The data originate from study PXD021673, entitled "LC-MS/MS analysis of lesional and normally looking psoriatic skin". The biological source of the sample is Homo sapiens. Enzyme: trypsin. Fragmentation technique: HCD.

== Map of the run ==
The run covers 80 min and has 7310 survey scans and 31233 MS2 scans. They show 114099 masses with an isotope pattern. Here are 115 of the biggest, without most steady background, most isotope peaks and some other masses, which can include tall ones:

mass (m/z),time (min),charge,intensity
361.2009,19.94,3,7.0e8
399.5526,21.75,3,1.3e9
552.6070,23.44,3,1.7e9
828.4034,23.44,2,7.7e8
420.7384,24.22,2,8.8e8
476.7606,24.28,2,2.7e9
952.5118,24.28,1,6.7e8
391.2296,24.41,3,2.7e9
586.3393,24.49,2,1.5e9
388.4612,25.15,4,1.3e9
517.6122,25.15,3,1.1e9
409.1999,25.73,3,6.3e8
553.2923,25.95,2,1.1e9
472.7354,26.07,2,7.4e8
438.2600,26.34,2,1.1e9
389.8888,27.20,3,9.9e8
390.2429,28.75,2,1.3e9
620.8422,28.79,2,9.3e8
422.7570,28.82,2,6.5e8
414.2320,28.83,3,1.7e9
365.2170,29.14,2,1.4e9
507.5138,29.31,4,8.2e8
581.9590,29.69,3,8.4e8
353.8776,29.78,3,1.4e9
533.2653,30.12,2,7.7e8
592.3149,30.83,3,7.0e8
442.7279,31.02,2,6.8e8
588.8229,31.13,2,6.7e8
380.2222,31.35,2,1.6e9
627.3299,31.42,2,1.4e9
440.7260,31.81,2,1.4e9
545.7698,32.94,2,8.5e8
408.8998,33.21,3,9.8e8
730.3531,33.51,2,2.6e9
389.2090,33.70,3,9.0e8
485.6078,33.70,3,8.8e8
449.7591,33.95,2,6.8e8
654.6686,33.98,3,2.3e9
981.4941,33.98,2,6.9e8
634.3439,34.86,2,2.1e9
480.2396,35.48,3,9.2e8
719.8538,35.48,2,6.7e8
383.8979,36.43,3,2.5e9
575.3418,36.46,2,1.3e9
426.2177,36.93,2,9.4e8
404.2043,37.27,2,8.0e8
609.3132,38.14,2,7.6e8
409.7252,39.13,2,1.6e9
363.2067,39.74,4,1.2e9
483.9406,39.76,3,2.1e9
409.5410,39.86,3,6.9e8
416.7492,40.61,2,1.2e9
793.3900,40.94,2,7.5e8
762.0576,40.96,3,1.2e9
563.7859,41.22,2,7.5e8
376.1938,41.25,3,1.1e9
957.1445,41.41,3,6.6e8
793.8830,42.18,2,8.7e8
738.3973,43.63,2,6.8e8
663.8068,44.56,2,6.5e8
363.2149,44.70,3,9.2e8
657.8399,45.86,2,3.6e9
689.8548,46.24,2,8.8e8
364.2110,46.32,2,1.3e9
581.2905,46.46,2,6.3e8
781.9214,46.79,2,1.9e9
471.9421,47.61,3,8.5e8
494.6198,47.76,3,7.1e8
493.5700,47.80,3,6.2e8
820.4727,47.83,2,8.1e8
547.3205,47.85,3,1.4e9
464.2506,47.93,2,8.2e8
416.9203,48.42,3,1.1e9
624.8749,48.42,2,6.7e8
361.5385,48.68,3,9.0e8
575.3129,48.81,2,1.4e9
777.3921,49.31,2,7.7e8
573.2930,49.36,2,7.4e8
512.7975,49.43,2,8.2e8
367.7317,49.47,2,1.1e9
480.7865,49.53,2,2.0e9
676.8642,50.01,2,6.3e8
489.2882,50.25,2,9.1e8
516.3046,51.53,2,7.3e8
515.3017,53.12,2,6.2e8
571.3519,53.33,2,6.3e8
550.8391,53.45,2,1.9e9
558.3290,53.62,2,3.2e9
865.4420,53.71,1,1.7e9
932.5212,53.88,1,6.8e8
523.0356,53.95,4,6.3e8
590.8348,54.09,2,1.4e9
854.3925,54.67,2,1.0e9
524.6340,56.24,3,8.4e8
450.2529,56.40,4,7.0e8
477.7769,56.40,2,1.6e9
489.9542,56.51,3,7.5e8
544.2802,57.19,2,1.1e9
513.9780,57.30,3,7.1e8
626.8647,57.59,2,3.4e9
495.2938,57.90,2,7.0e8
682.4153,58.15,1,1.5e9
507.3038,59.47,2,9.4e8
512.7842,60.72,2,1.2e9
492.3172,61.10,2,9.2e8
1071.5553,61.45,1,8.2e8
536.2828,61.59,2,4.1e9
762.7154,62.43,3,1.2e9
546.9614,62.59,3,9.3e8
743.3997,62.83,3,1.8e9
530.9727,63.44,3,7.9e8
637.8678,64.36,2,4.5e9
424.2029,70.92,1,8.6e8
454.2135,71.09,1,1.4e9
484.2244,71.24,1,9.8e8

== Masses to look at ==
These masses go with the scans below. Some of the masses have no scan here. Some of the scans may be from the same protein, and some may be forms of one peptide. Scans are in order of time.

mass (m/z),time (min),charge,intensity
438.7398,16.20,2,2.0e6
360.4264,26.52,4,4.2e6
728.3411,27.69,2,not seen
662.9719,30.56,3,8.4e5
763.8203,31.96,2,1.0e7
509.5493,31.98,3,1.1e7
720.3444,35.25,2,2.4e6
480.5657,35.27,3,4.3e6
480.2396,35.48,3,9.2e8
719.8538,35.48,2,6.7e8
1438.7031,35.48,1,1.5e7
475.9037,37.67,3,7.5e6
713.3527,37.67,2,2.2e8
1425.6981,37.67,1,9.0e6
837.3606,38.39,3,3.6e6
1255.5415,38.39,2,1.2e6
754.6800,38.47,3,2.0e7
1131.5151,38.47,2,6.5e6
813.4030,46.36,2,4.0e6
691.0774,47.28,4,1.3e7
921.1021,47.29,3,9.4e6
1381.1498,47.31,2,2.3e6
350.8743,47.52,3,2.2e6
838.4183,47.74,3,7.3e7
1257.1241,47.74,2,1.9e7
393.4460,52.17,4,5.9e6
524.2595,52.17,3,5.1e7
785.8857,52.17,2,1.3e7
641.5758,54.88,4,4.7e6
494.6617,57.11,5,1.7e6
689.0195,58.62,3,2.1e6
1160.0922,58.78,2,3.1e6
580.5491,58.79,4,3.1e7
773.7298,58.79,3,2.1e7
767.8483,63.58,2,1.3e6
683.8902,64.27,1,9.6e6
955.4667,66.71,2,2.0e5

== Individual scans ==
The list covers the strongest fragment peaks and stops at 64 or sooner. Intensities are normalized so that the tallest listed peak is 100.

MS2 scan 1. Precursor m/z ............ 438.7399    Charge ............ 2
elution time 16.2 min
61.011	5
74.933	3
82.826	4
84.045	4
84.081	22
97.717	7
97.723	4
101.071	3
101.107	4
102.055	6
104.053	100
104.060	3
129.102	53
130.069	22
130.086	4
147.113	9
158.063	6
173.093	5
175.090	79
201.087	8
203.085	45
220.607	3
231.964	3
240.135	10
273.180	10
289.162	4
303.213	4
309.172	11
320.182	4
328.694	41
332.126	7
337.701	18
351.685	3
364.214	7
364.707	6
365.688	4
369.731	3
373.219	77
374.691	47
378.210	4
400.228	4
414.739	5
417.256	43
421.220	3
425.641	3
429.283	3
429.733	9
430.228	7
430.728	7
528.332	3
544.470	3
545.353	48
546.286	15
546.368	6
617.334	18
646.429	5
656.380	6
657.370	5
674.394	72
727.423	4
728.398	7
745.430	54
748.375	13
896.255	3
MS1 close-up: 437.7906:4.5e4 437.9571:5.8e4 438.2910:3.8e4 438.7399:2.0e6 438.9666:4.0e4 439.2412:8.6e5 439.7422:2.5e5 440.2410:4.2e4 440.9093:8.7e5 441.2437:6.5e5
Annotation: 147.113: y1 | 303.213: y2 | 417.256: y3 | 545.353: y4 | 273.180: y4^2 | 674.394: y5 | 337.701: y5^2 | 745.430: y6 | 373.219: y6^2 | 203.085: b2 | 332.126: b3 | 365.688: b6^2 | 129.102: y1-H2O | 130.086: y1-NH3 | 400.228: y3-NH3 | 656.380: y5-H2O | 657.370: y5-NH3 | 328.694: y5-H2O^2 | 727.423: y6-H2O | 728.398: y6-NH3 | 364.214: y6-H2O^2 | 364.707: y6-NH3^2 | 175.090: a2 | 429.733: prec-H2O^2 | 430.228: prec-NH3^2 | 173.093: internal AE-CO | 201.087: internal AE | 84.045: E-H2O immonium | 84.081: K-NH3 immonium | 101.107: K immonium | 102.055: E immonium | 104.053: M immonium | 430.728: prec-NH3^2 isotope
First choice: MAEKNRK
Certainty: 99%

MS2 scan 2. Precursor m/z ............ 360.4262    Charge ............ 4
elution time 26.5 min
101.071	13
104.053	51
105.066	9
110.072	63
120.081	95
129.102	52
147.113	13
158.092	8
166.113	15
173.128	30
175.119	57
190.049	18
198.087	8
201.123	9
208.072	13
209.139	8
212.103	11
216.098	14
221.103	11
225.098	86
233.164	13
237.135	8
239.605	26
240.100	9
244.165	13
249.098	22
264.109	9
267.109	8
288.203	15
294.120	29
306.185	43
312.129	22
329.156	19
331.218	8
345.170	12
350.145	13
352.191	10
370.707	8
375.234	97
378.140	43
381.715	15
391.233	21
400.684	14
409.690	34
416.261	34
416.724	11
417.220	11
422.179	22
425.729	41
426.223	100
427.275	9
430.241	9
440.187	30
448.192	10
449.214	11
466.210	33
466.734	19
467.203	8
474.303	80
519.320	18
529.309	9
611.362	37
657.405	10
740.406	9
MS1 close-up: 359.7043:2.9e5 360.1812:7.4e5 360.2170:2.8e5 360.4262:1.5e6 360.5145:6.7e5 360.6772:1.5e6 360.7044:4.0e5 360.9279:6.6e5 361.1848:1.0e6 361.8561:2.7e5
Annotation: none made
First choice: not identified

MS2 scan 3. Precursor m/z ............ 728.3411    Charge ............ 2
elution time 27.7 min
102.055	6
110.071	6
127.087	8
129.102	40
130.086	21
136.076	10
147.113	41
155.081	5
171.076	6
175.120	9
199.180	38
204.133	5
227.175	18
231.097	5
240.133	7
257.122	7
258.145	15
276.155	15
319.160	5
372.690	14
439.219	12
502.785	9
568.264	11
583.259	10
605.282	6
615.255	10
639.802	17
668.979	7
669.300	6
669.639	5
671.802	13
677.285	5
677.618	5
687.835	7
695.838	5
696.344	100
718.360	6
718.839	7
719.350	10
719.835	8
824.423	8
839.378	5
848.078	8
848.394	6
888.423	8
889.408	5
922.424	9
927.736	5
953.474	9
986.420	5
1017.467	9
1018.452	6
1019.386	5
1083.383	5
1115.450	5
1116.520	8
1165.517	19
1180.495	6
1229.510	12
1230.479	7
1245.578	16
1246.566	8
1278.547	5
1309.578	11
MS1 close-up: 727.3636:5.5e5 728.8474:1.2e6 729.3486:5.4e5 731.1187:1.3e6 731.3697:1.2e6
Annotation: 147.113: y1 | 276.155: y2 | 439.219: y3 | 568.264: y4 | 839.378: y6 | 986.420: y7 | 1229.510: y9 | 615.255: y9^2 | 671.802: y10^2 | 227.175: b2 | 888.423: b7 | 1017.467: b8 | 1309.578: b10 | 129.102: y1-H2O | 130.086: y1-NH3 | 258.145: y2-H2O | 922.424: y7-CH4SO | 1165.517: y9-CH4SO | 583.259: y9-CH4SO^2 | 639.802: y10-CH4SO^2 | 824.423: b7-CH4SO | 953.474: b8-CH4SO | 1245.578: b10-CH4SO | 199.180: a2 | 696.344: prec-CH4SO^2 | 719.835: prec-NH3^2 | 102.055: E immonium | 136.076: Y immonium
First choice: ILNEM[Oxidation]RDQ[Deamidated]YEK
Certainty: 98%

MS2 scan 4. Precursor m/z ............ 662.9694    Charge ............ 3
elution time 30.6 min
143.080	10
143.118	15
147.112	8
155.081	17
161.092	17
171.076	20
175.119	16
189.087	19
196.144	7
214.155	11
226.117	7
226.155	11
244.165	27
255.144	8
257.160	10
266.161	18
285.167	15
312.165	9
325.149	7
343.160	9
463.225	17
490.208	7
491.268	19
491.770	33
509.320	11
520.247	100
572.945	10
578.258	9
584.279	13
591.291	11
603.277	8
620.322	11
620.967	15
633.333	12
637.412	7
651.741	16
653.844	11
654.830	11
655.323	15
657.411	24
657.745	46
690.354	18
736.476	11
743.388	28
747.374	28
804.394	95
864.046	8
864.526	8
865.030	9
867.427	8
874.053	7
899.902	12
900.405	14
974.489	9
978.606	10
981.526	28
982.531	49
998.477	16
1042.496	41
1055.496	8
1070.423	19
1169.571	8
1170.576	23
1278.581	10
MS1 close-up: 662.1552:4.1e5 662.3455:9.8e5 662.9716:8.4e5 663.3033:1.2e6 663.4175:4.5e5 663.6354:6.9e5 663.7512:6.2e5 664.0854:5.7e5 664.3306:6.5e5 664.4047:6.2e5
Annotation: 175.119: y1 | 463.225: y5 | 520.247: y6 | 633.333: y7 | 690.354: y8 | 747.374: y9 | 804.394: y10 | 1278.581: y15 | 189.087: b2 | 1070.423: b11 | 171.076: b2-H2O | 161.092: a2
First choice: TSSSSMKGSC[Carbamidomethyl]GIGGGIGGGSSR
Certainty: 99%

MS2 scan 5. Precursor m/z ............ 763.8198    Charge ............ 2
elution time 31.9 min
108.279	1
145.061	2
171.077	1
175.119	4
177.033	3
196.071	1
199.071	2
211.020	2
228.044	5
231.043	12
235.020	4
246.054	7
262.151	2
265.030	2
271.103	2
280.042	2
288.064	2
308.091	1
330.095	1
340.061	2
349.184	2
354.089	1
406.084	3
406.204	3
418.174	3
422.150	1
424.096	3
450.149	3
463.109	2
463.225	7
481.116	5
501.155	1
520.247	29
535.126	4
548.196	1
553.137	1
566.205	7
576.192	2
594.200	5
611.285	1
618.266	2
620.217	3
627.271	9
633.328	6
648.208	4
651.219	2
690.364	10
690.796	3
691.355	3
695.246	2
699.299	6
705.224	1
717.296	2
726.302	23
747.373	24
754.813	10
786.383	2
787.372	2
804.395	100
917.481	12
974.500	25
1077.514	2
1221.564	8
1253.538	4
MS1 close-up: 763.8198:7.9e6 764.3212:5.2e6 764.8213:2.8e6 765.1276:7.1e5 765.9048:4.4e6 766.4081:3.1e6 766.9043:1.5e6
Against scan 4, the neutral mass is about 460.26 Da lighter. Shared peaks include that scan's y1, y5, y6, y7, y9 and y10.
Annotation: 175.119: y1 | 262.151: y2 | 349.184: y3 | 406.204: y4 | 463.225: y5 | 520.247: y6 | 633.328: y7 | 747.373: y9 | 804.395: y10 | 917.481: y11 | 974.500: y12 | 145.061: b2 | 553.137: b3 | 786.383: y10-H2O | 787.372: y10-NH3 | 726.302: y14-H2O^2 | 535.126: b3-H2O | 754.813: prec-H2O^2
First choice: GSC[Glutathione]GIGGGIGGGSSR
Certainty: 90%

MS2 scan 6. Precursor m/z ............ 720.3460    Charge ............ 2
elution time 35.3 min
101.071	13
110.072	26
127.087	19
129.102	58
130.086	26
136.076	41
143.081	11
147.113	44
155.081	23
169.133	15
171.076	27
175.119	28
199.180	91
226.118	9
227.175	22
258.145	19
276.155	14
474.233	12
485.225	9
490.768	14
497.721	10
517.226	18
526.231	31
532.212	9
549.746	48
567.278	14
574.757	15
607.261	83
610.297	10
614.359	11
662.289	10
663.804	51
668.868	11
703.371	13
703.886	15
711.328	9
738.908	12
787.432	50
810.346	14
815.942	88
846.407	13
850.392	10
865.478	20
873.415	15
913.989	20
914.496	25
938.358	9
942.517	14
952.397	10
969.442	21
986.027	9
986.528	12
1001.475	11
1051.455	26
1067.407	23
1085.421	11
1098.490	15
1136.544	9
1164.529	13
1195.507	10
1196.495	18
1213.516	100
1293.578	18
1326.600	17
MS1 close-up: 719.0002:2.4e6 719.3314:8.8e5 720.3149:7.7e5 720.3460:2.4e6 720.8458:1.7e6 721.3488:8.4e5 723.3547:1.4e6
Against scan 3, the neutral mass is about 15.99 Da lighter. The peaks in common include that scan's b2, y1 and y2. Moved by the same mass, divided by the ion's charge: that scan's b8 to 1001.475, b10 to 1293.578, y9 to 1213.516, y9^2 to 607.261, y10^2 to 663.804.
Annotation: 147.113: y1 | 276.155: y2 | 567.278: y4 | 969.442: y7 | 485.225: y7^2 | 1098.490: y8 | 549.746: y8^2 | 1213.516: y9 | 607.261: y9^2 | 1326.600: y10 | 663.804: y10^2 | 227.175: b2 | 873.415: b7 | 1001.475: b8 | 1164.529: b9 | 1293.578: b10 | 129.102: y1-H2O | 130.086: y1-NH3 | 258.145: y2-H2O | 1195.507: y9-H2O | 1196.495: y9-NH3 | 199.180: a2 | 1136.544: a9 | 101.071: Q immonium | 136.076: Y immonium
First choice: ILN[Deamidated]EMRDQYEK
Certainty: 99%

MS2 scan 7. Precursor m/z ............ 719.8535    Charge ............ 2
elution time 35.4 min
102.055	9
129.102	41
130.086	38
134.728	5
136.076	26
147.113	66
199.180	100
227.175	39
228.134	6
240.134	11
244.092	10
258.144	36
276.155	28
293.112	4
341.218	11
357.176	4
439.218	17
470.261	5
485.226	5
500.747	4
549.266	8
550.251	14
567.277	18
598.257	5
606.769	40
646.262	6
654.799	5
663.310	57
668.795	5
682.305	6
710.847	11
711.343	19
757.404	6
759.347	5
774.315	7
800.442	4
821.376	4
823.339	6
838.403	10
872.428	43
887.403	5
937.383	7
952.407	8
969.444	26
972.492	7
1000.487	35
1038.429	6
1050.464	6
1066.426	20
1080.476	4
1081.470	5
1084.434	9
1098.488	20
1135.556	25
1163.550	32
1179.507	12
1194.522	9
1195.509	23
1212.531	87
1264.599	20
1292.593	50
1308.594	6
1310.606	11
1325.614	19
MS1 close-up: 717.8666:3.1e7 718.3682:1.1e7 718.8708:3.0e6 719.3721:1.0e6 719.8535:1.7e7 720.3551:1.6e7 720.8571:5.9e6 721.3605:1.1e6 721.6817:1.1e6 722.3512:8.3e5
Compared with scan 6, the neutral mass is about 0.98 Da lighter. Shared peaks include that scan's b2, y1, y2, y4, y7, y7^2 and y8. Shifted by that mass: that scan's b7 to 872.428, b8 to 1000.487, b9 to 1163.550, b10 to 1292.593, y9 to 1212.531.
Annotation: 147.113: y1 | 276.155: y2 | 439.218: y3 | 567.277: y4 | 682.305: y5 | 838.403: y6 | 969.444: y7 | 485.226: y7^2 | 1098.488: y8 | 1212.531: y9 | 606.769: y9^2 | 1325.614: y10 | 663.310: y10^2 | 227.175: b2 | 341.218: b3 | 470.261: b4 | 757.404: b6 | 872.428: b7 | 1000.487: b8 | 500.747: b8^2 | 1163.550: b9 | 1292.593: b10 | 129.102: y1-H2O | 130.086: y1-NH3 | 258.144: y2-H2O | 549.266: y4-H2O | 550.251: y4-NH3 | 821.376: y6-NH3 | 1080.476: y8-H2O | 1081.470: y8-NH3 | 1194.522: y9-H2O | 1195.509: y9-NH3 | 598.257: y9-NH3^2 | 1308.594: y10-NH3 | 654.799: y10-NH3^2 | 199.180: a2 | 972.492: a8 | 1135.556: a9 | 1264.599: a10 | 710.847: prec-H2O^2 | 711.343: prec-NH3^2 | 228.134: internal LN | 244.092: internal NE | 293.112: internal YE | 357.176: internal LNE | 102.055: E immonium | 136.076: Y immonium
First choice: ILNEMRDQYEK
Certainty: 99%

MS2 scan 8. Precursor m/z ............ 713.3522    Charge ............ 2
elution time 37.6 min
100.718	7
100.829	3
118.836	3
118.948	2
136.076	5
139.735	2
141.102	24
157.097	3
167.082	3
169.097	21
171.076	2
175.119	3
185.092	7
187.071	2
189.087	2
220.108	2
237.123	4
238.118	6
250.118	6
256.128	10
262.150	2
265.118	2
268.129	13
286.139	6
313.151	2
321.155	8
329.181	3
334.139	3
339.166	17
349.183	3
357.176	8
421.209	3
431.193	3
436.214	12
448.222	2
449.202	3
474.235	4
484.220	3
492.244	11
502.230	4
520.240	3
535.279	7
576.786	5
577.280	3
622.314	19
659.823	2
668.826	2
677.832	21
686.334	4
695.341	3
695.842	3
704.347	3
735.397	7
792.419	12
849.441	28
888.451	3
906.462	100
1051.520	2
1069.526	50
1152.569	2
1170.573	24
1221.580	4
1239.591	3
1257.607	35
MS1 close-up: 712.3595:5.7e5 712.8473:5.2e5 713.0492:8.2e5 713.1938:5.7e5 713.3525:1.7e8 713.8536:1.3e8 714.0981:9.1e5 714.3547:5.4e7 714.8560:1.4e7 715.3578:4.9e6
Annotation: 175.119: y1 | 262.150: y2 | 349.183: y3 | 436.214: y4 | 535.279: y5 | 622.314: y6 | 735.397: y7 | 792.419: y8 | 849.441: y9 | 906.462: y10 | 1069.526: y11 | 1170.573: y12 | 1257.607: y13 | 677.832: y14^2 | 169.097: b2 | 256.128: b3 | 357.176: b4 | 520.240: b5 | 888.451: y10-H2O | 1051.520: y11-H2O | 1152.569: y12-H2O | 576.786: y12-H2O^2 | 577.280: y12-NH3^2 | 1239.591: y13-H2O | 668.826: y14-H2O^2 | 238.118: b3-H2O | 339.166: b4-H2O | 502.230: b5-H2O | 141.102: a2 | 329.181: a4 | 492.244: a5 | 704.347: prec-H2O^2 | 157.097: internal PS-CO | 167.082: internal PS-H2O | 171.076: internal ST-H2O | 185.092: internal PS | 189.087: internal ST | 237.123: internal TY-CO | 265.118: internal TY | 268.129: internal PST-H2O | 286.139: internal PST | 449.202: internal PSTY | 136.076: Y immonium
First choice: APSTYGGGLSVSSSR
Certainty: 99%

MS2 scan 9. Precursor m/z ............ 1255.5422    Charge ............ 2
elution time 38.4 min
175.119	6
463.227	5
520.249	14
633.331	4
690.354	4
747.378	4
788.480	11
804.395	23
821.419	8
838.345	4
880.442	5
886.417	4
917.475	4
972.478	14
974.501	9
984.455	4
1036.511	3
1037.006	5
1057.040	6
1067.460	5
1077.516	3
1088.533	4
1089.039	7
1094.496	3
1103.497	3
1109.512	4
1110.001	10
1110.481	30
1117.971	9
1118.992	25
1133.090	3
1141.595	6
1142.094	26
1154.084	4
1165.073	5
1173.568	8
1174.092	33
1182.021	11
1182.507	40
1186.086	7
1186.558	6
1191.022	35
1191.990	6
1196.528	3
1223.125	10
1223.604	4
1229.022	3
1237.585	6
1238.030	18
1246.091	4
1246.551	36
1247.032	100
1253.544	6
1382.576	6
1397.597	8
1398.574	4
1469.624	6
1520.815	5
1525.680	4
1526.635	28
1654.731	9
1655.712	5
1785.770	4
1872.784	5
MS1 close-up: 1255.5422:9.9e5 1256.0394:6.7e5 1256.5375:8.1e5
Relative to scan 5, the neutral mass is about 983.44 Da heavier. Recurring here: scan 5's y1, y5, y6, y7, y9, y10, y11 and y12.
Annotation: 175.119: y1 | 463.227: y5 | 520.249: y6 | 633.331: y7 | 690.354: y8 | 747.378: y9 | 804.395: y10 | 917.475: y11 | 974.501: y12 | 1382.576: y13 | 1469.624: y14 | 1526.635: y15 | 1654.731: y16 | 1785.770: y17 | 1872.784: y18 | 1067.460: y21^2 | 1117.971: y22^2 | 984.455: b9 | 1182.507: y23-H2O^2 | 838.345: b8-H2O | 1110.481: b11-H2O | 1246.551: prec-H2O^2 | 1247.032: prec-NH3^2
First choice: QFTSSSSMKGSC[Glutathione]GIGGGIGGGSSR
Certainty: 90%

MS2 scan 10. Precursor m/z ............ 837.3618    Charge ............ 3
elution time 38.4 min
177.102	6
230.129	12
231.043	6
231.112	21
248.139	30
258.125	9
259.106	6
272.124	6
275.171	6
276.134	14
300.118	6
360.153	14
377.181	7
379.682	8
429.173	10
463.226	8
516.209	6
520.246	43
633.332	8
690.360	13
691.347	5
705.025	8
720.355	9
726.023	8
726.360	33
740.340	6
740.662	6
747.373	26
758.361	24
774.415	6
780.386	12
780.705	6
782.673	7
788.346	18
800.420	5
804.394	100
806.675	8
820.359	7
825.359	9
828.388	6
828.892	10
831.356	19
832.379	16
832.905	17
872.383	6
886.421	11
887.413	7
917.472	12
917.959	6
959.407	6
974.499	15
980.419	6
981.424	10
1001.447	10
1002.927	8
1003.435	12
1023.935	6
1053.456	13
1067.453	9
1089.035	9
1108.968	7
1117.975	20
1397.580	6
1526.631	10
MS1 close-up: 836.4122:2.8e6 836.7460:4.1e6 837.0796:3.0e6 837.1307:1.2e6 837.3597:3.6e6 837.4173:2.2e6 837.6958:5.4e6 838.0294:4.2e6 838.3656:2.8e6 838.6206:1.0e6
Same neutral mass as scan 9, in a different charge state and at about the same time. Shared peaks include that scan's y7, y9, y10, y11, y12, y15, y21^2 and y22^2.
Annotation: 463.226: y5 | 520.246: y6 | 633.332: y7 | 747.373: y9 | 804.394: y10 | 917.472: y11 | 974.499: y12 | 1526.631: y15 | 980.419: y19^2 | 1023.935: y20^2 | 1067.453: y21^2 | 1117.975: y22^2 | 276.134: b2 | 377.181: b3 | 1108.968: y22-H2O^2 | 258.125: b2-H2O | 259.106: b2-NH3 | 360.153: b3-NH3 | 248.139: a2 | 831.356: prec-H2O^3
First choice: QFTSSSSMKGSC[Glutathione]GIGGGIGGGSSR
Certainty: 85%

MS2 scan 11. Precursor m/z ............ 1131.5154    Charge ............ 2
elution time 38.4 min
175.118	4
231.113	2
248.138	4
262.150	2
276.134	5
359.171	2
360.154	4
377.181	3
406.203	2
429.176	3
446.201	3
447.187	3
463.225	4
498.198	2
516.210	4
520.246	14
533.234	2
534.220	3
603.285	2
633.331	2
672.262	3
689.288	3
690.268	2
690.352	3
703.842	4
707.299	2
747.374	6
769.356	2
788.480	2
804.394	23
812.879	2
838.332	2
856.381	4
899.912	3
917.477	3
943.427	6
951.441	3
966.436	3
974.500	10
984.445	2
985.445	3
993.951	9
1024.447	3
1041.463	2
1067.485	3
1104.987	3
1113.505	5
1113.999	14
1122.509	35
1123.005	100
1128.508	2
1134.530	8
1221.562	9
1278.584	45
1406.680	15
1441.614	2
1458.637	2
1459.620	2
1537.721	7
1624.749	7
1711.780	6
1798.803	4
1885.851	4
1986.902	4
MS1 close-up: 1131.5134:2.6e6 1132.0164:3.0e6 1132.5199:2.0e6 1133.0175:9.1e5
Compared with scan 10, the neutral mass is about 248.05 Da lighter. Recurring here: that scan's b3, y5, y6, y7, y9, y10, y11 and y12. Shifted by that mass, divided by the ion's charge: that scan's y15 to 1278.584, y20^2 to 899.912, y21^2 to 943.427, y22^2 to 993.951.
Annotation: 175.118: y1 | 262.150: y2 | 406.203: y4 | 463.225: y5 | 520.246: y6 | 633.331: y7 | 690.352: y8 | 747.374: y9 | 804.394: y10 | 917.477: y11 | 974.500: y12 | 1134.530: y13 | 1221.562: y14 | 1278.584: y15 | 1406.680: y16 | 703.842: y16^2 | 1537.721: y17 | 769.356: y17^2 | 1624.749: y18 | 812.879: y18^2 | 1711.780: y19 | 1798.803: y20 | 899.912: y20^2 | 1885.851: y21 | 943.427: y21^2 | 1986.902: y22 | 993.951: y22^2 | 1067.485: y23^2 | 276.134: b2 | 377.181: b3 | 984.445: b9 | 1041.463: b10 | 1128.508: b11 | 1458.637: b14 | 985.445: y22-NH3^2 | 359.171: b3-H2O | 360.154: b3-NH3 | 446.201: b4-H2O | 447.187: b4-NH3 | 533.234: b5-H2O | 534.220: b5-NH3 | 707.299: b7-H2O | 838.332: b8-H2O | 966.436: b9-H2O | 1024.447: b10-NH3 | 1441.614: b14-NH3 | 248.138: a2 | 1122.509: prec-H2O^2 | 1123.005: prec-NH3^2
First choice: QFTSSSSMKGSC[Carbamidomethyl]GIGGGIGGGSSR
Certainty: 99%

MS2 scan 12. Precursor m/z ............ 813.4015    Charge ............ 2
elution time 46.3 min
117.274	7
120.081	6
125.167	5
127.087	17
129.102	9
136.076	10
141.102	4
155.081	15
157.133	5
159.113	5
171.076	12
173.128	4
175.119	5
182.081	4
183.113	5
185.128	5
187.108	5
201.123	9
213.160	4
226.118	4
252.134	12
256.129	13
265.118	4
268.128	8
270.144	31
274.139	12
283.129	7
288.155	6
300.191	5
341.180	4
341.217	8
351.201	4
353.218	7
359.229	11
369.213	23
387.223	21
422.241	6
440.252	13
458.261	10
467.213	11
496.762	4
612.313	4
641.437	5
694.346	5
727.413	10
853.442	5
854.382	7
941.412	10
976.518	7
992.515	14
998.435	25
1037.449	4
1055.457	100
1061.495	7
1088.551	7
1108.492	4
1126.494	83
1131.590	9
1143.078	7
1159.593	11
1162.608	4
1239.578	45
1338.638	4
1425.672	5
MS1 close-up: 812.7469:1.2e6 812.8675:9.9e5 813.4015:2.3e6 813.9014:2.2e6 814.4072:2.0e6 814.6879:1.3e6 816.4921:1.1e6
Annotation: 182.081: y1 | 283.129: y2 | 467.213: y4 | 694.346: y6 | 854.382: y7 | 941.412: y8 | 998.435: y9 | 1055.457: y10 | 1126.494: y11 | 1239.578: y12 | 1338.638: y13 | 1425.672: y14 | 201.123: b2 | 288.155: b3 | 387.223: b4 | 1088.551: b11 | 1159.593: b12 | 265.118: y2-H2O | 1037.449: y10-H2O | 1108.492: y11-H2O | 183.113: b2-H2O | 270.144: b3-H2O | 369.213: b4-H2O | 173.128: a2 | 359.229: a4 | 1131.590: a12 | 157.133: internal LA-CO | 159.113: internal SV-CO | 185.128: internal LA | 187.108: internal SV | 213.160: internal VL | 256.129: internal APS | 274.139: internal SSV | 300.191: internal SVL | 341.217: internal VLAG | 136.076: Y immonium
First choice: ISSVLAGGSC[Carbamidomethyl]RAPSTY
Certainty: 99%

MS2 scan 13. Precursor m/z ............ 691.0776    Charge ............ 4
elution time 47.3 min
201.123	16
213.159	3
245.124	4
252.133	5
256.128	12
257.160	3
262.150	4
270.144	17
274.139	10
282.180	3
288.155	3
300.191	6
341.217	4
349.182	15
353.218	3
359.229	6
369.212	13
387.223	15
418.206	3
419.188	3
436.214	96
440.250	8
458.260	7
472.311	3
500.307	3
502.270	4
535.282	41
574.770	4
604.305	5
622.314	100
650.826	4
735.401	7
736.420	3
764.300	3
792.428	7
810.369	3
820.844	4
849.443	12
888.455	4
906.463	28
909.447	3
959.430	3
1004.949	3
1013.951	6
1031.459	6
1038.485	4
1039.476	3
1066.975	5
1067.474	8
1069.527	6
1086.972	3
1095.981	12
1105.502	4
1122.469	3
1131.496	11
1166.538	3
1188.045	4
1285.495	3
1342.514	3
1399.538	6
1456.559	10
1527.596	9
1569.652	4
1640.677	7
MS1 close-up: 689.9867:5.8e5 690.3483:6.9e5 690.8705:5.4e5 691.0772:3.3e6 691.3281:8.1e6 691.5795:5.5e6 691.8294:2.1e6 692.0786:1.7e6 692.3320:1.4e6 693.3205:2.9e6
Relative to scan 12, the neutral mass is about 1135.49 Da heavier. Shared peaks include scan 12's b2, b3 and b4.
Annotation: 262.150: y2 | 349.182: y3 | 436.214: y4 | 535.282: y5 | 622.314: y6 | 735.401: y7 | 792.428: y8 | 849.443: y9 | 906.463: y10 | 1069.527: y11 | 1067.474: y19^2 | 1095.981: y20^2 | 1131.496: y21^2 | 1188.045: y22^2 | 201.123: b2 | 288.155: b3 | 387.223: b4 | 500.307: b5 | 1013.951: b19^2 | 245.124: y2-NH3 | 418.206: y4-H2O | 419.188: y4-NH3 | 604.305: y6-H2O | 888.455: y10-H2O | 1086.972: y20-H2O^2 | 270.144: b3-H2O | 369.212: b4-H2O | 1004.949: b19-H2O^2 | 1105.502: b21-NH3^2 | 359.229: a4 | 472.311: a5 | 213.159: internal VL | 256.128: internal APS | 274.139: internal SSV | 282.180: internal SVL-H2O | 300.191: internal SVL | 341.217: internal VLAG
First choice: ISSVLAGGSC[Glutathione]RAPSTYGGGLSVSSSR
Certainty: 80%

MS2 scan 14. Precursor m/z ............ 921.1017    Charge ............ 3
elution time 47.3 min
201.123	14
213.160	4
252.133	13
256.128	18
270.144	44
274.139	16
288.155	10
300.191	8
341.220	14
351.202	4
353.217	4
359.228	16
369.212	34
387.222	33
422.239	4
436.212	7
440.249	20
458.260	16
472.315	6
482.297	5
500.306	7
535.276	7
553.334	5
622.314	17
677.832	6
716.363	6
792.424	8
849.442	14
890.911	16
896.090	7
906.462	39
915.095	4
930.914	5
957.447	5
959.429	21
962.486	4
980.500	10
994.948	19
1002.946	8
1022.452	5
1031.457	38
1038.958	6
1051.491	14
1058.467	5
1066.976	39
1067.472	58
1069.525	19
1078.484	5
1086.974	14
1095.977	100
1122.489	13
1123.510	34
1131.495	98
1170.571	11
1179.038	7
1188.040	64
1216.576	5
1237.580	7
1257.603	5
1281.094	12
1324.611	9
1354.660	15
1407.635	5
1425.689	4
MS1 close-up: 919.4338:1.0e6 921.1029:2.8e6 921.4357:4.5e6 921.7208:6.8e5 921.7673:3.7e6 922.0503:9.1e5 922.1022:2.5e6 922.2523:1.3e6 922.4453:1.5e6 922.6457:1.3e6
Relative to scan 12, the neutral mass is about 1135.49 Da heavier. Recurring here: that scan's b2, b3 and b4.
Annotation: 436.212: y4 | 535.276: y5 | 622.314: y6 | 792.424: y8 | 849.442: y9 | 906.462: y10 | 1069.525: y11 | 1170.571: y12 | 1257.603: y13 | 1354.660: y14 | 677.832: y14^2 | 1425.689: y15 | 1038.958: y18^2 | 1067.472: y19^2 | 1095.977: y20^2 | 1131.495: y21^2 | 1188.040: y22^2 | 1237.580: y23^2 | 1281.094: y24^2 | 1324.611: y25^2 | 201.123: b2 | 288.155: b3 | 387.222: b4 | 500.306: b5 | 1407.635: b12 | 1058.467: y19-H2O^2 | 1086.974: y20-H2O^2 | 1122.489: y21-H2O^2 | 1179.038: y22-H2O^2 | 270.144: b3-H2O | 369.212: b4-H2O | 482.297: b5-H2O | 553.334: b6-H2O | 359.228: a4 | 472.315: a5 | 915.095: prec-H2O^3 | 213.160: internal VL | 256.128: internal APS | 274.139: internal SSV | 300.191: internal SVL | 341.220: internal VLAG
First choice: ISSVLAGGSC[Glutathione]RAPSTYGGGLSVSSSR
Certainty: 85%

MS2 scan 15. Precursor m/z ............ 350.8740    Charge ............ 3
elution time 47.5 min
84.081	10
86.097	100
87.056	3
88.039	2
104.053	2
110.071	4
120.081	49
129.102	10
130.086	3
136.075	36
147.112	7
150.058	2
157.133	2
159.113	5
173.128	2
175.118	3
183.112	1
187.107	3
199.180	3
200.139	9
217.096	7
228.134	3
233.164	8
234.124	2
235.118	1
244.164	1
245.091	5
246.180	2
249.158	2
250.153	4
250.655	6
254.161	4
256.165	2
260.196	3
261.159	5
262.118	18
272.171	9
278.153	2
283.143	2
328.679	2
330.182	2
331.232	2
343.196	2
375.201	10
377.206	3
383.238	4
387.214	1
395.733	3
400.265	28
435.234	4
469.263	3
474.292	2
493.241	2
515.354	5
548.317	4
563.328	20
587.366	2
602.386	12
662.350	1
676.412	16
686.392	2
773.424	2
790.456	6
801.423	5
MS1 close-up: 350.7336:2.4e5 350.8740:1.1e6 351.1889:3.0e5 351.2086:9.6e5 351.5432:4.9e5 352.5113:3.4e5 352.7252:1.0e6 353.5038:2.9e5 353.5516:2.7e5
Annotation: 147.112: y1 | 400.265: y3 | 563.328: y4 | 676.412: y5 | 790.456: y6 | 395.733: y6^2 | 469.263: y7^2 | 261.159: b2 | 375.201: b3 | 129.102: y1-H2O | 130.086: y1-NH3 | 383.238: y3-NH3 | 773.424: y6-NH3 | 387.214: y6-NH3^2 | 233.164: a2 | 200.139: internal NL-CO | 228.134: internal NL | 234.124: internal FN-CO | 254.161: internal PR | 262.118: internal FN | 84.081: K-NH3 immonium | 86.097: L/I immonium | 87.056: N immonium | 120.081: F immonium | 136.075: Y immonium
First choice: IFNLYPRK
Certainty: 99%

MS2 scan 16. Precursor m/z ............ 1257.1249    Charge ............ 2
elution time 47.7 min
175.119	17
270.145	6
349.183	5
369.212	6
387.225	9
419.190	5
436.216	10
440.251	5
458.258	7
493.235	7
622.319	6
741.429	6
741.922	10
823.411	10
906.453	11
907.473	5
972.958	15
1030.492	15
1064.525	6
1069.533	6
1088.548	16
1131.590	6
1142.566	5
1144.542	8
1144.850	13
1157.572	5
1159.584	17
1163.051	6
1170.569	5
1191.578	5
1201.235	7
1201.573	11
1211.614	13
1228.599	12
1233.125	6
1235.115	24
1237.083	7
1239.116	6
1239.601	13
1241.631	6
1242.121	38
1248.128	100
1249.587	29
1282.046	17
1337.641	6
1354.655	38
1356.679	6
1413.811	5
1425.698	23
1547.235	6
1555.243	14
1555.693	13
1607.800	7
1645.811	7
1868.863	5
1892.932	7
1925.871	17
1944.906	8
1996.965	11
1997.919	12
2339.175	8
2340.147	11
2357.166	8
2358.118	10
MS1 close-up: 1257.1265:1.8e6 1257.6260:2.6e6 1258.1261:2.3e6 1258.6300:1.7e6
Compared with scan 14, this peptide measures about 248.05 Da lighter. The peaks in common include scan 14's b4, y4, y6, y10, y11, y12, y14 and y15. Moved by the same mass: scan 14's b12 to 1159.584.
Annotation: 175.119: y1 | 349.183: y3 | 436.216: y4 | 622.319: y6 | 906.453: y10 | 1069.533: y11 | 1170.569: y12 | 1354.655: y14 | 1425.698: y15 | 387.225: b4 | 1088.548: b11 | 1159.584: b12 | 1607.800: b16 | 2339.175: b25 | 419.190: y4-NH3 | 1337.641: y14-NH3 | 1868.863: y19-NH3 | 1925.871: y20-NH3 | 1191.578: y25-H2O^2 | 270.145: b3-H2O | 369.212: b4-H2O | 1142.566: b12-NH3 | 1239.601: b13-NH3 | 1131.590: a12 | 1248.128: prec-H2O^2
First choice: ISSVLAGGSC[Carbamidomethyl]RAPSTYGGGLSVSSSR
Certainty: 90%

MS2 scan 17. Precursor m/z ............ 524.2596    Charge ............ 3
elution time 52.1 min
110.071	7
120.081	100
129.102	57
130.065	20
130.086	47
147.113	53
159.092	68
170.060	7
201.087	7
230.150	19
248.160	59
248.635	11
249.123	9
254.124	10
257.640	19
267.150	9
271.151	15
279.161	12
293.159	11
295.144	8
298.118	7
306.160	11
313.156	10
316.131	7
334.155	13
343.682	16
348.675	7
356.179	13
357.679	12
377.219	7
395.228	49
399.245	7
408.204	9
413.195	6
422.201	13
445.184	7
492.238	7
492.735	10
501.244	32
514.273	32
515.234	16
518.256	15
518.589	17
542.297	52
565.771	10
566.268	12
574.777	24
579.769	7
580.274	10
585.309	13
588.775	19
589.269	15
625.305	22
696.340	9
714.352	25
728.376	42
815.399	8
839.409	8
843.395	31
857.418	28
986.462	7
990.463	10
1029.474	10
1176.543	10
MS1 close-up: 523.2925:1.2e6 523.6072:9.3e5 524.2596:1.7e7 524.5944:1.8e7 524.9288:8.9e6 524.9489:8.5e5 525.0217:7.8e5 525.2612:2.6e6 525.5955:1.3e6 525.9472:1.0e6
Annotation: 147.113: y1 | 248.160: y2 | 395.228: y3 | 542.297: y4 | 728.376: y5 | 857.418: y6 | 986.462: y7 | 271.151: b2 | 399.245: b3 | 514.273: b4 | 257.640: b4^2 | 585.309: b5 | 293.159: b5^2 | 714.352: b6 | 357.679: b6^2 | 843.395: b7 | 422.201: b7^2 | 1029.474: b8 | 1176.543: b9 | 588.775: b9^2 | 129.102: y1-H2O | 130.086: y1-NH3 | 230.150: y2-H2O | 377.219: y3-H2O | 356.179: y5-NH3^2 | 839.409: y6-H2O | 254.124: b2-NH3 | 248.635: b4-H2O^2 | 696.340: b6-H2O | 348.675: b6-H2O^2 | 413.195: b7-H2O^2 | 579.769: b9-H2O^2 | 815.399: a7 | 518.256: prec-H2O^3 | 518.589: prec-NH3^3 | 201.087: internal AE | 249.123: internal FT | 267.150: internal FF-CO | 295.144: internal FF | 298.118: internal EW-H2O | 306.160: internal WF-CO | 316.131: internal EW | 334.155: internal WF | 120.081: F immonium | 159.092: W immonium | 580.274: b9-H2O^2 isotope
First choice: NRKDAEEWFFTK
Certainty: 99%

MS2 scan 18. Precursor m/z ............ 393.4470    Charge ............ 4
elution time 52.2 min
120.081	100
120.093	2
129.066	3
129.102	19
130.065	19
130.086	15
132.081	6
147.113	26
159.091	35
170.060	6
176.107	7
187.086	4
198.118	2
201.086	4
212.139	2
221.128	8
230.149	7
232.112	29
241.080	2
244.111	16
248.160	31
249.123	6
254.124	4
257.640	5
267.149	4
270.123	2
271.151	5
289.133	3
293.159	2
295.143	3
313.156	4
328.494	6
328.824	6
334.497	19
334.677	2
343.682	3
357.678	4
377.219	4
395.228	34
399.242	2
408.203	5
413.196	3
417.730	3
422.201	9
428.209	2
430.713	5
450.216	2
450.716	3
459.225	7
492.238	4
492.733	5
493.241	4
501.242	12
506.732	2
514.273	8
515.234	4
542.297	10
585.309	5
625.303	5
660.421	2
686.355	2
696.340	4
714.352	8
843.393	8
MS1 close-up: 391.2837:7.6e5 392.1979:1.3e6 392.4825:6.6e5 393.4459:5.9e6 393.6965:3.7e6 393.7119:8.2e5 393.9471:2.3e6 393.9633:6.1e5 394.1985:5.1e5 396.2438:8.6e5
The same neutral mass as scan 17, in a different charge state and at about the same time. Recurring here: that scan's b6, b6^2, b7, b7^2, y1, y2, y3 and y4.
Annotation: 147.113: y1 | 248.160: y2 | 395.228: y3 | 198.118: y3^2 | 542.297: y4 | 271.151: b2 | 399.242: b3 | 514.273: b4 | 257.640: b4^2 | 585.309: b5 | 293.159: b5^2 | 714.352: b6 | 357.678: b6^2 | 843.393: b7 | 422.201: b7^2 | 129.102: y1-H2O | 130.086: y1-NH3 | 230.149: y2-H2O | 377.219: y3-H2O | 254.124: b2-NH3 | 249.123: b4-NH3^2 | 696.340: b6-H2O | 413.196: b7-H2O^2 | 506.732: b8-NH3^2 | 686.355: a6 | 201.086: internal AE | 267.149: internal FF-CO | 295.143: internal FF | 120.081: F immonium | 159.091: W immonium
First choice: NRKDAEEWFFTK
Certainty: 99%

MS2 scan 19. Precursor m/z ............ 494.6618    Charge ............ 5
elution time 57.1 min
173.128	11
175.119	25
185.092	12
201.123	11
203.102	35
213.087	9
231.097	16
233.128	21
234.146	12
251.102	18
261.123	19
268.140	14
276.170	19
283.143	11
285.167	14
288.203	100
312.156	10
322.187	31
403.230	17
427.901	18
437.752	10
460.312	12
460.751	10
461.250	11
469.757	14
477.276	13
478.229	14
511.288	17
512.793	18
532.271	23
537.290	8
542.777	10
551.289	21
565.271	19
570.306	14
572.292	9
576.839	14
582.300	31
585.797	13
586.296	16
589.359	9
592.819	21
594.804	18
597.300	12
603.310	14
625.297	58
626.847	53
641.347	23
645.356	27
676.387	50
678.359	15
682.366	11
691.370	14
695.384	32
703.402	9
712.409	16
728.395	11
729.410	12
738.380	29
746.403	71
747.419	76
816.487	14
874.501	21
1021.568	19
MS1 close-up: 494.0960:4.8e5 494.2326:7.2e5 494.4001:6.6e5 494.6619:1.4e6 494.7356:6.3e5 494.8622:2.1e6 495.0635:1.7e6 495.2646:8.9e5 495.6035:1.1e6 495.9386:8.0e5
Annotation: 175.119: y1 | 288.203: y2 | 403.230: y3 | 532.271: y4 | 645.356: y5 | 746.403: y6 | 874.501: y7 | 437.752: y7^2 | 1021.568: y8 | 511.288: y8^2 | 592.819: y9^2 | 641.347: y10^2 | 427.901: y10^3 | 285.167: b2 | 582.300: b5 | 695.384: b6 | 469.757: b8^2 | 551.289: b9^2 | 594.804: b10^2 | 728.395: y6-H2O | 268.140: b2-NH3 | 565.271: b5-NH3 | 283.143: b5-NH3^2 | 678.359: b6-NH3 | 460.751: b8-H2O^2 | 542.777: b9-NH3^2 | 585.797: b10-H2O^2 | 586.296: b10-NH3^2 | 185.092: internal SP | 233.128: internal PY-CO | 251.102: internal YS | 261.123: internal PY | 276.170: internal FK
First choice: QRPAEIKDYSPYFKTIEDLR
Certainty: 99%
Further peaks fit a co-eluting peptide: KYDAFLASESLIK (3+, m/z 495.60): 460.312: y4 | 478.229: b4 | 589.359: y5 | 625.297: b5 | 676.387: y6 | 738.380: b6

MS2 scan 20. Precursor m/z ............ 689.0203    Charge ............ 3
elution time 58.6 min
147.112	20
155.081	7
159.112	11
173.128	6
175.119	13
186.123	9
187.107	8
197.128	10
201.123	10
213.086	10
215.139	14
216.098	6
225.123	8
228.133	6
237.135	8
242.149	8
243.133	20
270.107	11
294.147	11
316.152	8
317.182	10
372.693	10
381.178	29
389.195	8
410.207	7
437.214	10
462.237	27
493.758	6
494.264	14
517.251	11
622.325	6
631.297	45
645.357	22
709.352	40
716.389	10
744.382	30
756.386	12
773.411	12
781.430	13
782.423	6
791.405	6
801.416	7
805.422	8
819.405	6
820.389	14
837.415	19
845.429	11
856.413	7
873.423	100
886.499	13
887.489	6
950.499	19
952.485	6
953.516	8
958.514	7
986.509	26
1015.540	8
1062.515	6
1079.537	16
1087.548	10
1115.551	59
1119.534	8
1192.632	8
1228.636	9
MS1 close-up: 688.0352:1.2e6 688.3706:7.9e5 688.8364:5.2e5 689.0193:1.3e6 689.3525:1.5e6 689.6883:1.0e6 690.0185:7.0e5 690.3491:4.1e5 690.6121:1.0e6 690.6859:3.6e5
Annotation: 147.112: y1 | 294.147: y2 | 381.178: y3 | 494.264: y4 | 622.325: y5 | 709.352: y6 | 837.415: y7 | 950.499: y8 | 1079.537: y9 | 1192.632: y10 | 389.195: b3 | 517.251: b4 | 631.297: b5 | 316.152: b5^2 | 744.382: b6 | 372.693: b6^2 | 873.423: b7 | 437.214: b7^2 | 986.509: b8 | 493.758: b8^2 | 1115.551: b9 | 1228.636: b10 | 317.182: y3-CH4SO | 645.357: y6-CH4SO | 773.411: y7-CH4SO | 819.405: y7-H2O | 820.389: y7-NH3 | 410.207: y7-H2O^2 | 886.499: y8-CH4SO | 1015.540: y9-CH4SO | 1062.515: y9-NH3 | 716.389: a6 | 845.429: a7 | 958.514: a8 | 1087.548: a9 | 173.128: internal LS-CO | 201.123: internal LS | 215.139: internal LE-CO | 216.098: internal QS | 225.123: internal LE-H2O | 228.133: internal NL | 242.149: internal LQ | 243.133: internal LE
First choice: RTMQNLEIELQSQLSM[Oxidation]K
Certainty: 99%

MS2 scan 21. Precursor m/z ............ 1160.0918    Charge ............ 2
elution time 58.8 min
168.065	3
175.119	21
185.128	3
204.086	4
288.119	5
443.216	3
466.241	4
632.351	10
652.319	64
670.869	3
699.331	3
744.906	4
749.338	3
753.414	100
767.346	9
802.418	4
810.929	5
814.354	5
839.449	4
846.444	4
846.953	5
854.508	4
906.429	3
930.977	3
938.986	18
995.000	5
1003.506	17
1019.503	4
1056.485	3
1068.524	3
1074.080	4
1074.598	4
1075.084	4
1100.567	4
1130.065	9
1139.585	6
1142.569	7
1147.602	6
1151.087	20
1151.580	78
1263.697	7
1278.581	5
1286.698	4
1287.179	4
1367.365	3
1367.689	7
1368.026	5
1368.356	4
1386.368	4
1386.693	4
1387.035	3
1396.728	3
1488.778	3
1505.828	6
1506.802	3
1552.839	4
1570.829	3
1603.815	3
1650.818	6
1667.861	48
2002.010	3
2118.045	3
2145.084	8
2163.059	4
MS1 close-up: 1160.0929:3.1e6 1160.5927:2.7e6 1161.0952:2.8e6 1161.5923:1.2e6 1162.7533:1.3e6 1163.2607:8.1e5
Annotation: 175.119: y1 | 466.241: y3 | 652.319: y4 | 767.346: y5 | 1263.697: y9 | 632.351: y9^2 | 1505.828: y11 | 753.414: y11^2 | 810.929: y12^2 | 846.444: y13^2 | 938.986: y15^2 | 1003.506: y16^2 | 185.128: b2 | 443.216: b4 | 699.331: b7 | 814.354: b8 | 1056.485: b10 | 1396.728: b13 | 1552.839: b14 | 1667.861: b15 | 749.338: y5-H2O | 906.429: y6-NH3 | 1019.503: y7-NH3 | 1147.602: y8-NH3 | 744.906: y11-NH3^2 | 1603.815: y12-NH3 | 802.418: y12-NH3^2 | 995.000: y16-NH3^2 | 1650.818: b15-NH3 | 1151.087: prec-H2O^2 | 1151.580: prec-NH3^2 | 846.953: y13^2 isotope
First choice: ALEEANADLEVKIRDWYQR
Certainty: 99%

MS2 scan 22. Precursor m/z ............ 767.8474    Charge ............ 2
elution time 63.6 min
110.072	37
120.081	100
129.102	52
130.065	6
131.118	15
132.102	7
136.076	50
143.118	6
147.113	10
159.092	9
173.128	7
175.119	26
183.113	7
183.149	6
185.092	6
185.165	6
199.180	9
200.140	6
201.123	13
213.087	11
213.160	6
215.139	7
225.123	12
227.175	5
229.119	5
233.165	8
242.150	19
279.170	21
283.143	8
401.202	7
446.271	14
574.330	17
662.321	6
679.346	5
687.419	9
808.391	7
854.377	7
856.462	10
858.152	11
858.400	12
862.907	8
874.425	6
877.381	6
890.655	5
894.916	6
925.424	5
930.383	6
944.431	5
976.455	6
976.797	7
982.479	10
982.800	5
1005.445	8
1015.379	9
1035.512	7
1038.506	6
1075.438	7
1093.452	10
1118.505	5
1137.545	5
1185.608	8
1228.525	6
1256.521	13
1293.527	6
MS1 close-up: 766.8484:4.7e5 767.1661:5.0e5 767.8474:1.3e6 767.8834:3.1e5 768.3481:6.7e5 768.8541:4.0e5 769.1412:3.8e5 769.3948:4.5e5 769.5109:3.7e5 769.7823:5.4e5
Annotation: 132.102: y1 | 279.170: y2 | 944.431: y7 | 1293.527: y10 | 242.150: b2 | 930.383: b8 | 1093.452: b9 | 1256.521: b10 | 225.123: b2-NH3 | 1075.438: b9-H2O | 1228.525: a10 | 110.072: H immonium | 120.081: F immonium | 136.076: Y immonium
First choice: LQEGYDHSYYFI
Certainty: 99%

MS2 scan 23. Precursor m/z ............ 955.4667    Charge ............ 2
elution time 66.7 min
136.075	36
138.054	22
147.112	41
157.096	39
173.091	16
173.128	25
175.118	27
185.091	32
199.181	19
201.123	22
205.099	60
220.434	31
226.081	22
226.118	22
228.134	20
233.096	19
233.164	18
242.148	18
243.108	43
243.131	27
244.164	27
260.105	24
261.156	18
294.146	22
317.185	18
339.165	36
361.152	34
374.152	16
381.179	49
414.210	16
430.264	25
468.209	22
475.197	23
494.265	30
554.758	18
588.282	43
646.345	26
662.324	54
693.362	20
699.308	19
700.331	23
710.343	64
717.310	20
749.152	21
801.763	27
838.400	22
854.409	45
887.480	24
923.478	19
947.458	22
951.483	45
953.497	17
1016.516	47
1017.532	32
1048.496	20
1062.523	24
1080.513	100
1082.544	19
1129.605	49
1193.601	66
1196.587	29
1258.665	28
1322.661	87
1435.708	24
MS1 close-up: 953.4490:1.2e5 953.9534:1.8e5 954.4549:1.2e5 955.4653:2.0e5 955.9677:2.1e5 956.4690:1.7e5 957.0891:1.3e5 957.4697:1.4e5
Relative to scan 20, the neutral mass is about 155.12 Da lighter. The peaks in common include that scan's y1, y2, y3 and y4.
Annotation: 147.112: y1 | 294.146: y2 | 381.179: y3 | 494.265: y4 | 710.343: y6 | 838.400: y7 | 951.483: y8 | 1080.513: y9 | 1193.601: y10 | 1322.661: y11 | 1435.708: y12 | 233.096: b2 | 361.152: b3 | 475.197: b4 | 588.282: b5 | 717.310: b6 | 430.264: y4-CH4SO | 887.480: y8-CH4SO | 1062.523: y9-H2O | 1129.605: y10-CH4SO | 699.308: b6-H2O | 205.099: a2 | 173.128: internal LS-CO | 201.123: internal LS | 228.134: internal NL | 242.148: internal LQ | 243.108: internal QN | 260.105: internal MQ | 374.152: internal MQN
First choice: TMQNLEIELQSQ[Deamidated]LSM[Oxidation]K
Certainty: 95%

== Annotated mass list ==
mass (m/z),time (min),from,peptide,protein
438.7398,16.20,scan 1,MAEKNRK,KRT14 (or a close relative)
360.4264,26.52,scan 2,unlabelled,-
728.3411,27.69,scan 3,ILNEM[Oxidation]RDQ[Deamidated]YEK,KRT14 (or a close relative)
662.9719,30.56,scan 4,TSSSSMKGSC[Carbamidomethyl]GIGGGIGGGSSR,KRT14 (or a close relative)
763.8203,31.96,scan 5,GSC[Glutathione]GIGGGIGGGSSR,KRT14 (or a close relative)
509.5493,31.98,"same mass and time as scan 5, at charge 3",GSC[Glutathione]GIGGGIGGGSSR,KRT14 (or a close relative)
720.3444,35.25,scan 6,ILN[Deamidated]EMRDQYEK,KRT14 (or a close relative)
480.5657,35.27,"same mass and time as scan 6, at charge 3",ILN[Deamidated]EMRDQYEK,KRT14 (or a close relative)
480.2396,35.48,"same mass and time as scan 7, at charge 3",ILNEMRDQYEK,KRT14 (or a close relative)
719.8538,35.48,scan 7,ILNEMRDQYEK,KRT14 (or a close relative)
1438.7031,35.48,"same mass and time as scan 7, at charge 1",ILNEMRDQYEK,KRT14 (or a close relative)
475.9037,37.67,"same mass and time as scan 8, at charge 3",APSTYGGGLSVSSSR,KRT14 (or a close relative)
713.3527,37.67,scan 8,APSTYGGGLSVSSSR,KRT14 (or a close relative)
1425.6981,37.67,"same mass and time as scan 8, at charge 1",APSTYGGGLSVSSSR,KRT14 (or a close relative)
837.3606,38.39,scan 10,QFTSSSSMKGSC[Glutathione]GIGGGIGGGSSR,KRT14 (or a close relative)
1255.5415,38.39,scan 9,QFTSSSSMKGSC[Glutathione]GIGGGIGGGSSR,KRT14 (or a close relative)
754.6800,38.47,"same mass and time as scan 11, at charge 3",QFTSSSSMKGSC[Carbamidomethyl]GIGGGIGGGSSR,KRT14 (or a close relative)
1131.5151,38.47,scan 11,QFTSSSSMKGSC[Carbamidomethyl]GIGGGIGGGSSR,KRT14 (or a close relative)
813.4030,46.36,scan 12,ISSVLAGGSC[Carbamidomethyl]RAPSTY,KRT14 (or a close relative)
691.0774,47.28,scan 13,ISSVLAGGSC[Glutathione]RAPSTYGGGLSVSSSR (uncertain),"KRT14 (or a close relative), if the peptide is right"
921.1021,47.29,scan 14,ISSVLAGGSC[Glutathione]RAPSTYGGGLSVSSSR,KRT14 (or a close relative)
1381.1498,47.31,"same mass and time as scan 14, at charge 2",ISSVLAGGSC[Glutathione]RAPSTYGGGLSVSSSR,KRT14 (or a close relative)
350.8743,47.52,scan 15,IFNLYPRK,DPYSL3 (or a close relative)
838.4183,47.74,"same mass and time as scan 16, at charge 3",ISSVLAGGSC[Carbamidomethyl]RAPSTYGGGLSVSSSR,KRT14 (or a close relative)
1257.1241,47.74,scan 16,ISSVLAGGSC[Carbamidomethyl]RAPSTYGGGLSVSSSR,KRT14 (or a close relative)
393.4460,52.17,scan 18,NRKDAEEWFFTK,KRT14 (or a close relative)
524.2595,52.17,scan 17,NRKDAEEWFFTK,KRT14 (or a close relative)
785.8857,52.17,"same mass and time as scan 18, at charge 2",NRKDAEEWFFTK,KRT14 (or a close relative)
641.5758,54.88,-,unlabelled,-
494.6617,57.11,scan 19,QRPAEIKDYSPYFKTIEDLR,KRT14 (or a close relative)
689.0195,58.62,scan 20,RTMQNLEIELQSQLSM[Oxidation]K,KRT14 (or a close relative)
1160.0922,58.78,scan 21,ALEEANADLEVKIRDWYQR,KRT14 (or a close relative)
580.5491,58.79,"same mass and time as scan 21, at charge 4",ALEEANADLEVKIRDWYQR,KRT14 (or a close relative)
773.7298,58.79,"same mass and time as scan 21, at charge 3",ALEEANADLEVKIRDWYQR,KRT14 (or a close relative)
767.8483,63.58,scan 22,LQEGYDHSYYFI,ESD
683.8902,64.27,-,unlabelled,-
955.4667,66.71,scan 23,TMQNLEIELQSQ[Deamidated]LSM[Oxidation]K,KRT14 (or a close relative)

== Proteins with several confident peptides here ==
- Scans 1, 3, 4, 5, 6, 7, 8, 9, 10, 11, 12, 14, 16, 17, 18, 19, 20, 21 and 23: 13 peptides of Keratin, type I cytoskeletal 14 (KRT14, P02533). These scans cover residues 7-56, 135-173, 283-309 and 336-352 of its 472 residues. 7 of the peptides could also come from a close relative. Scan 13 may belong here too.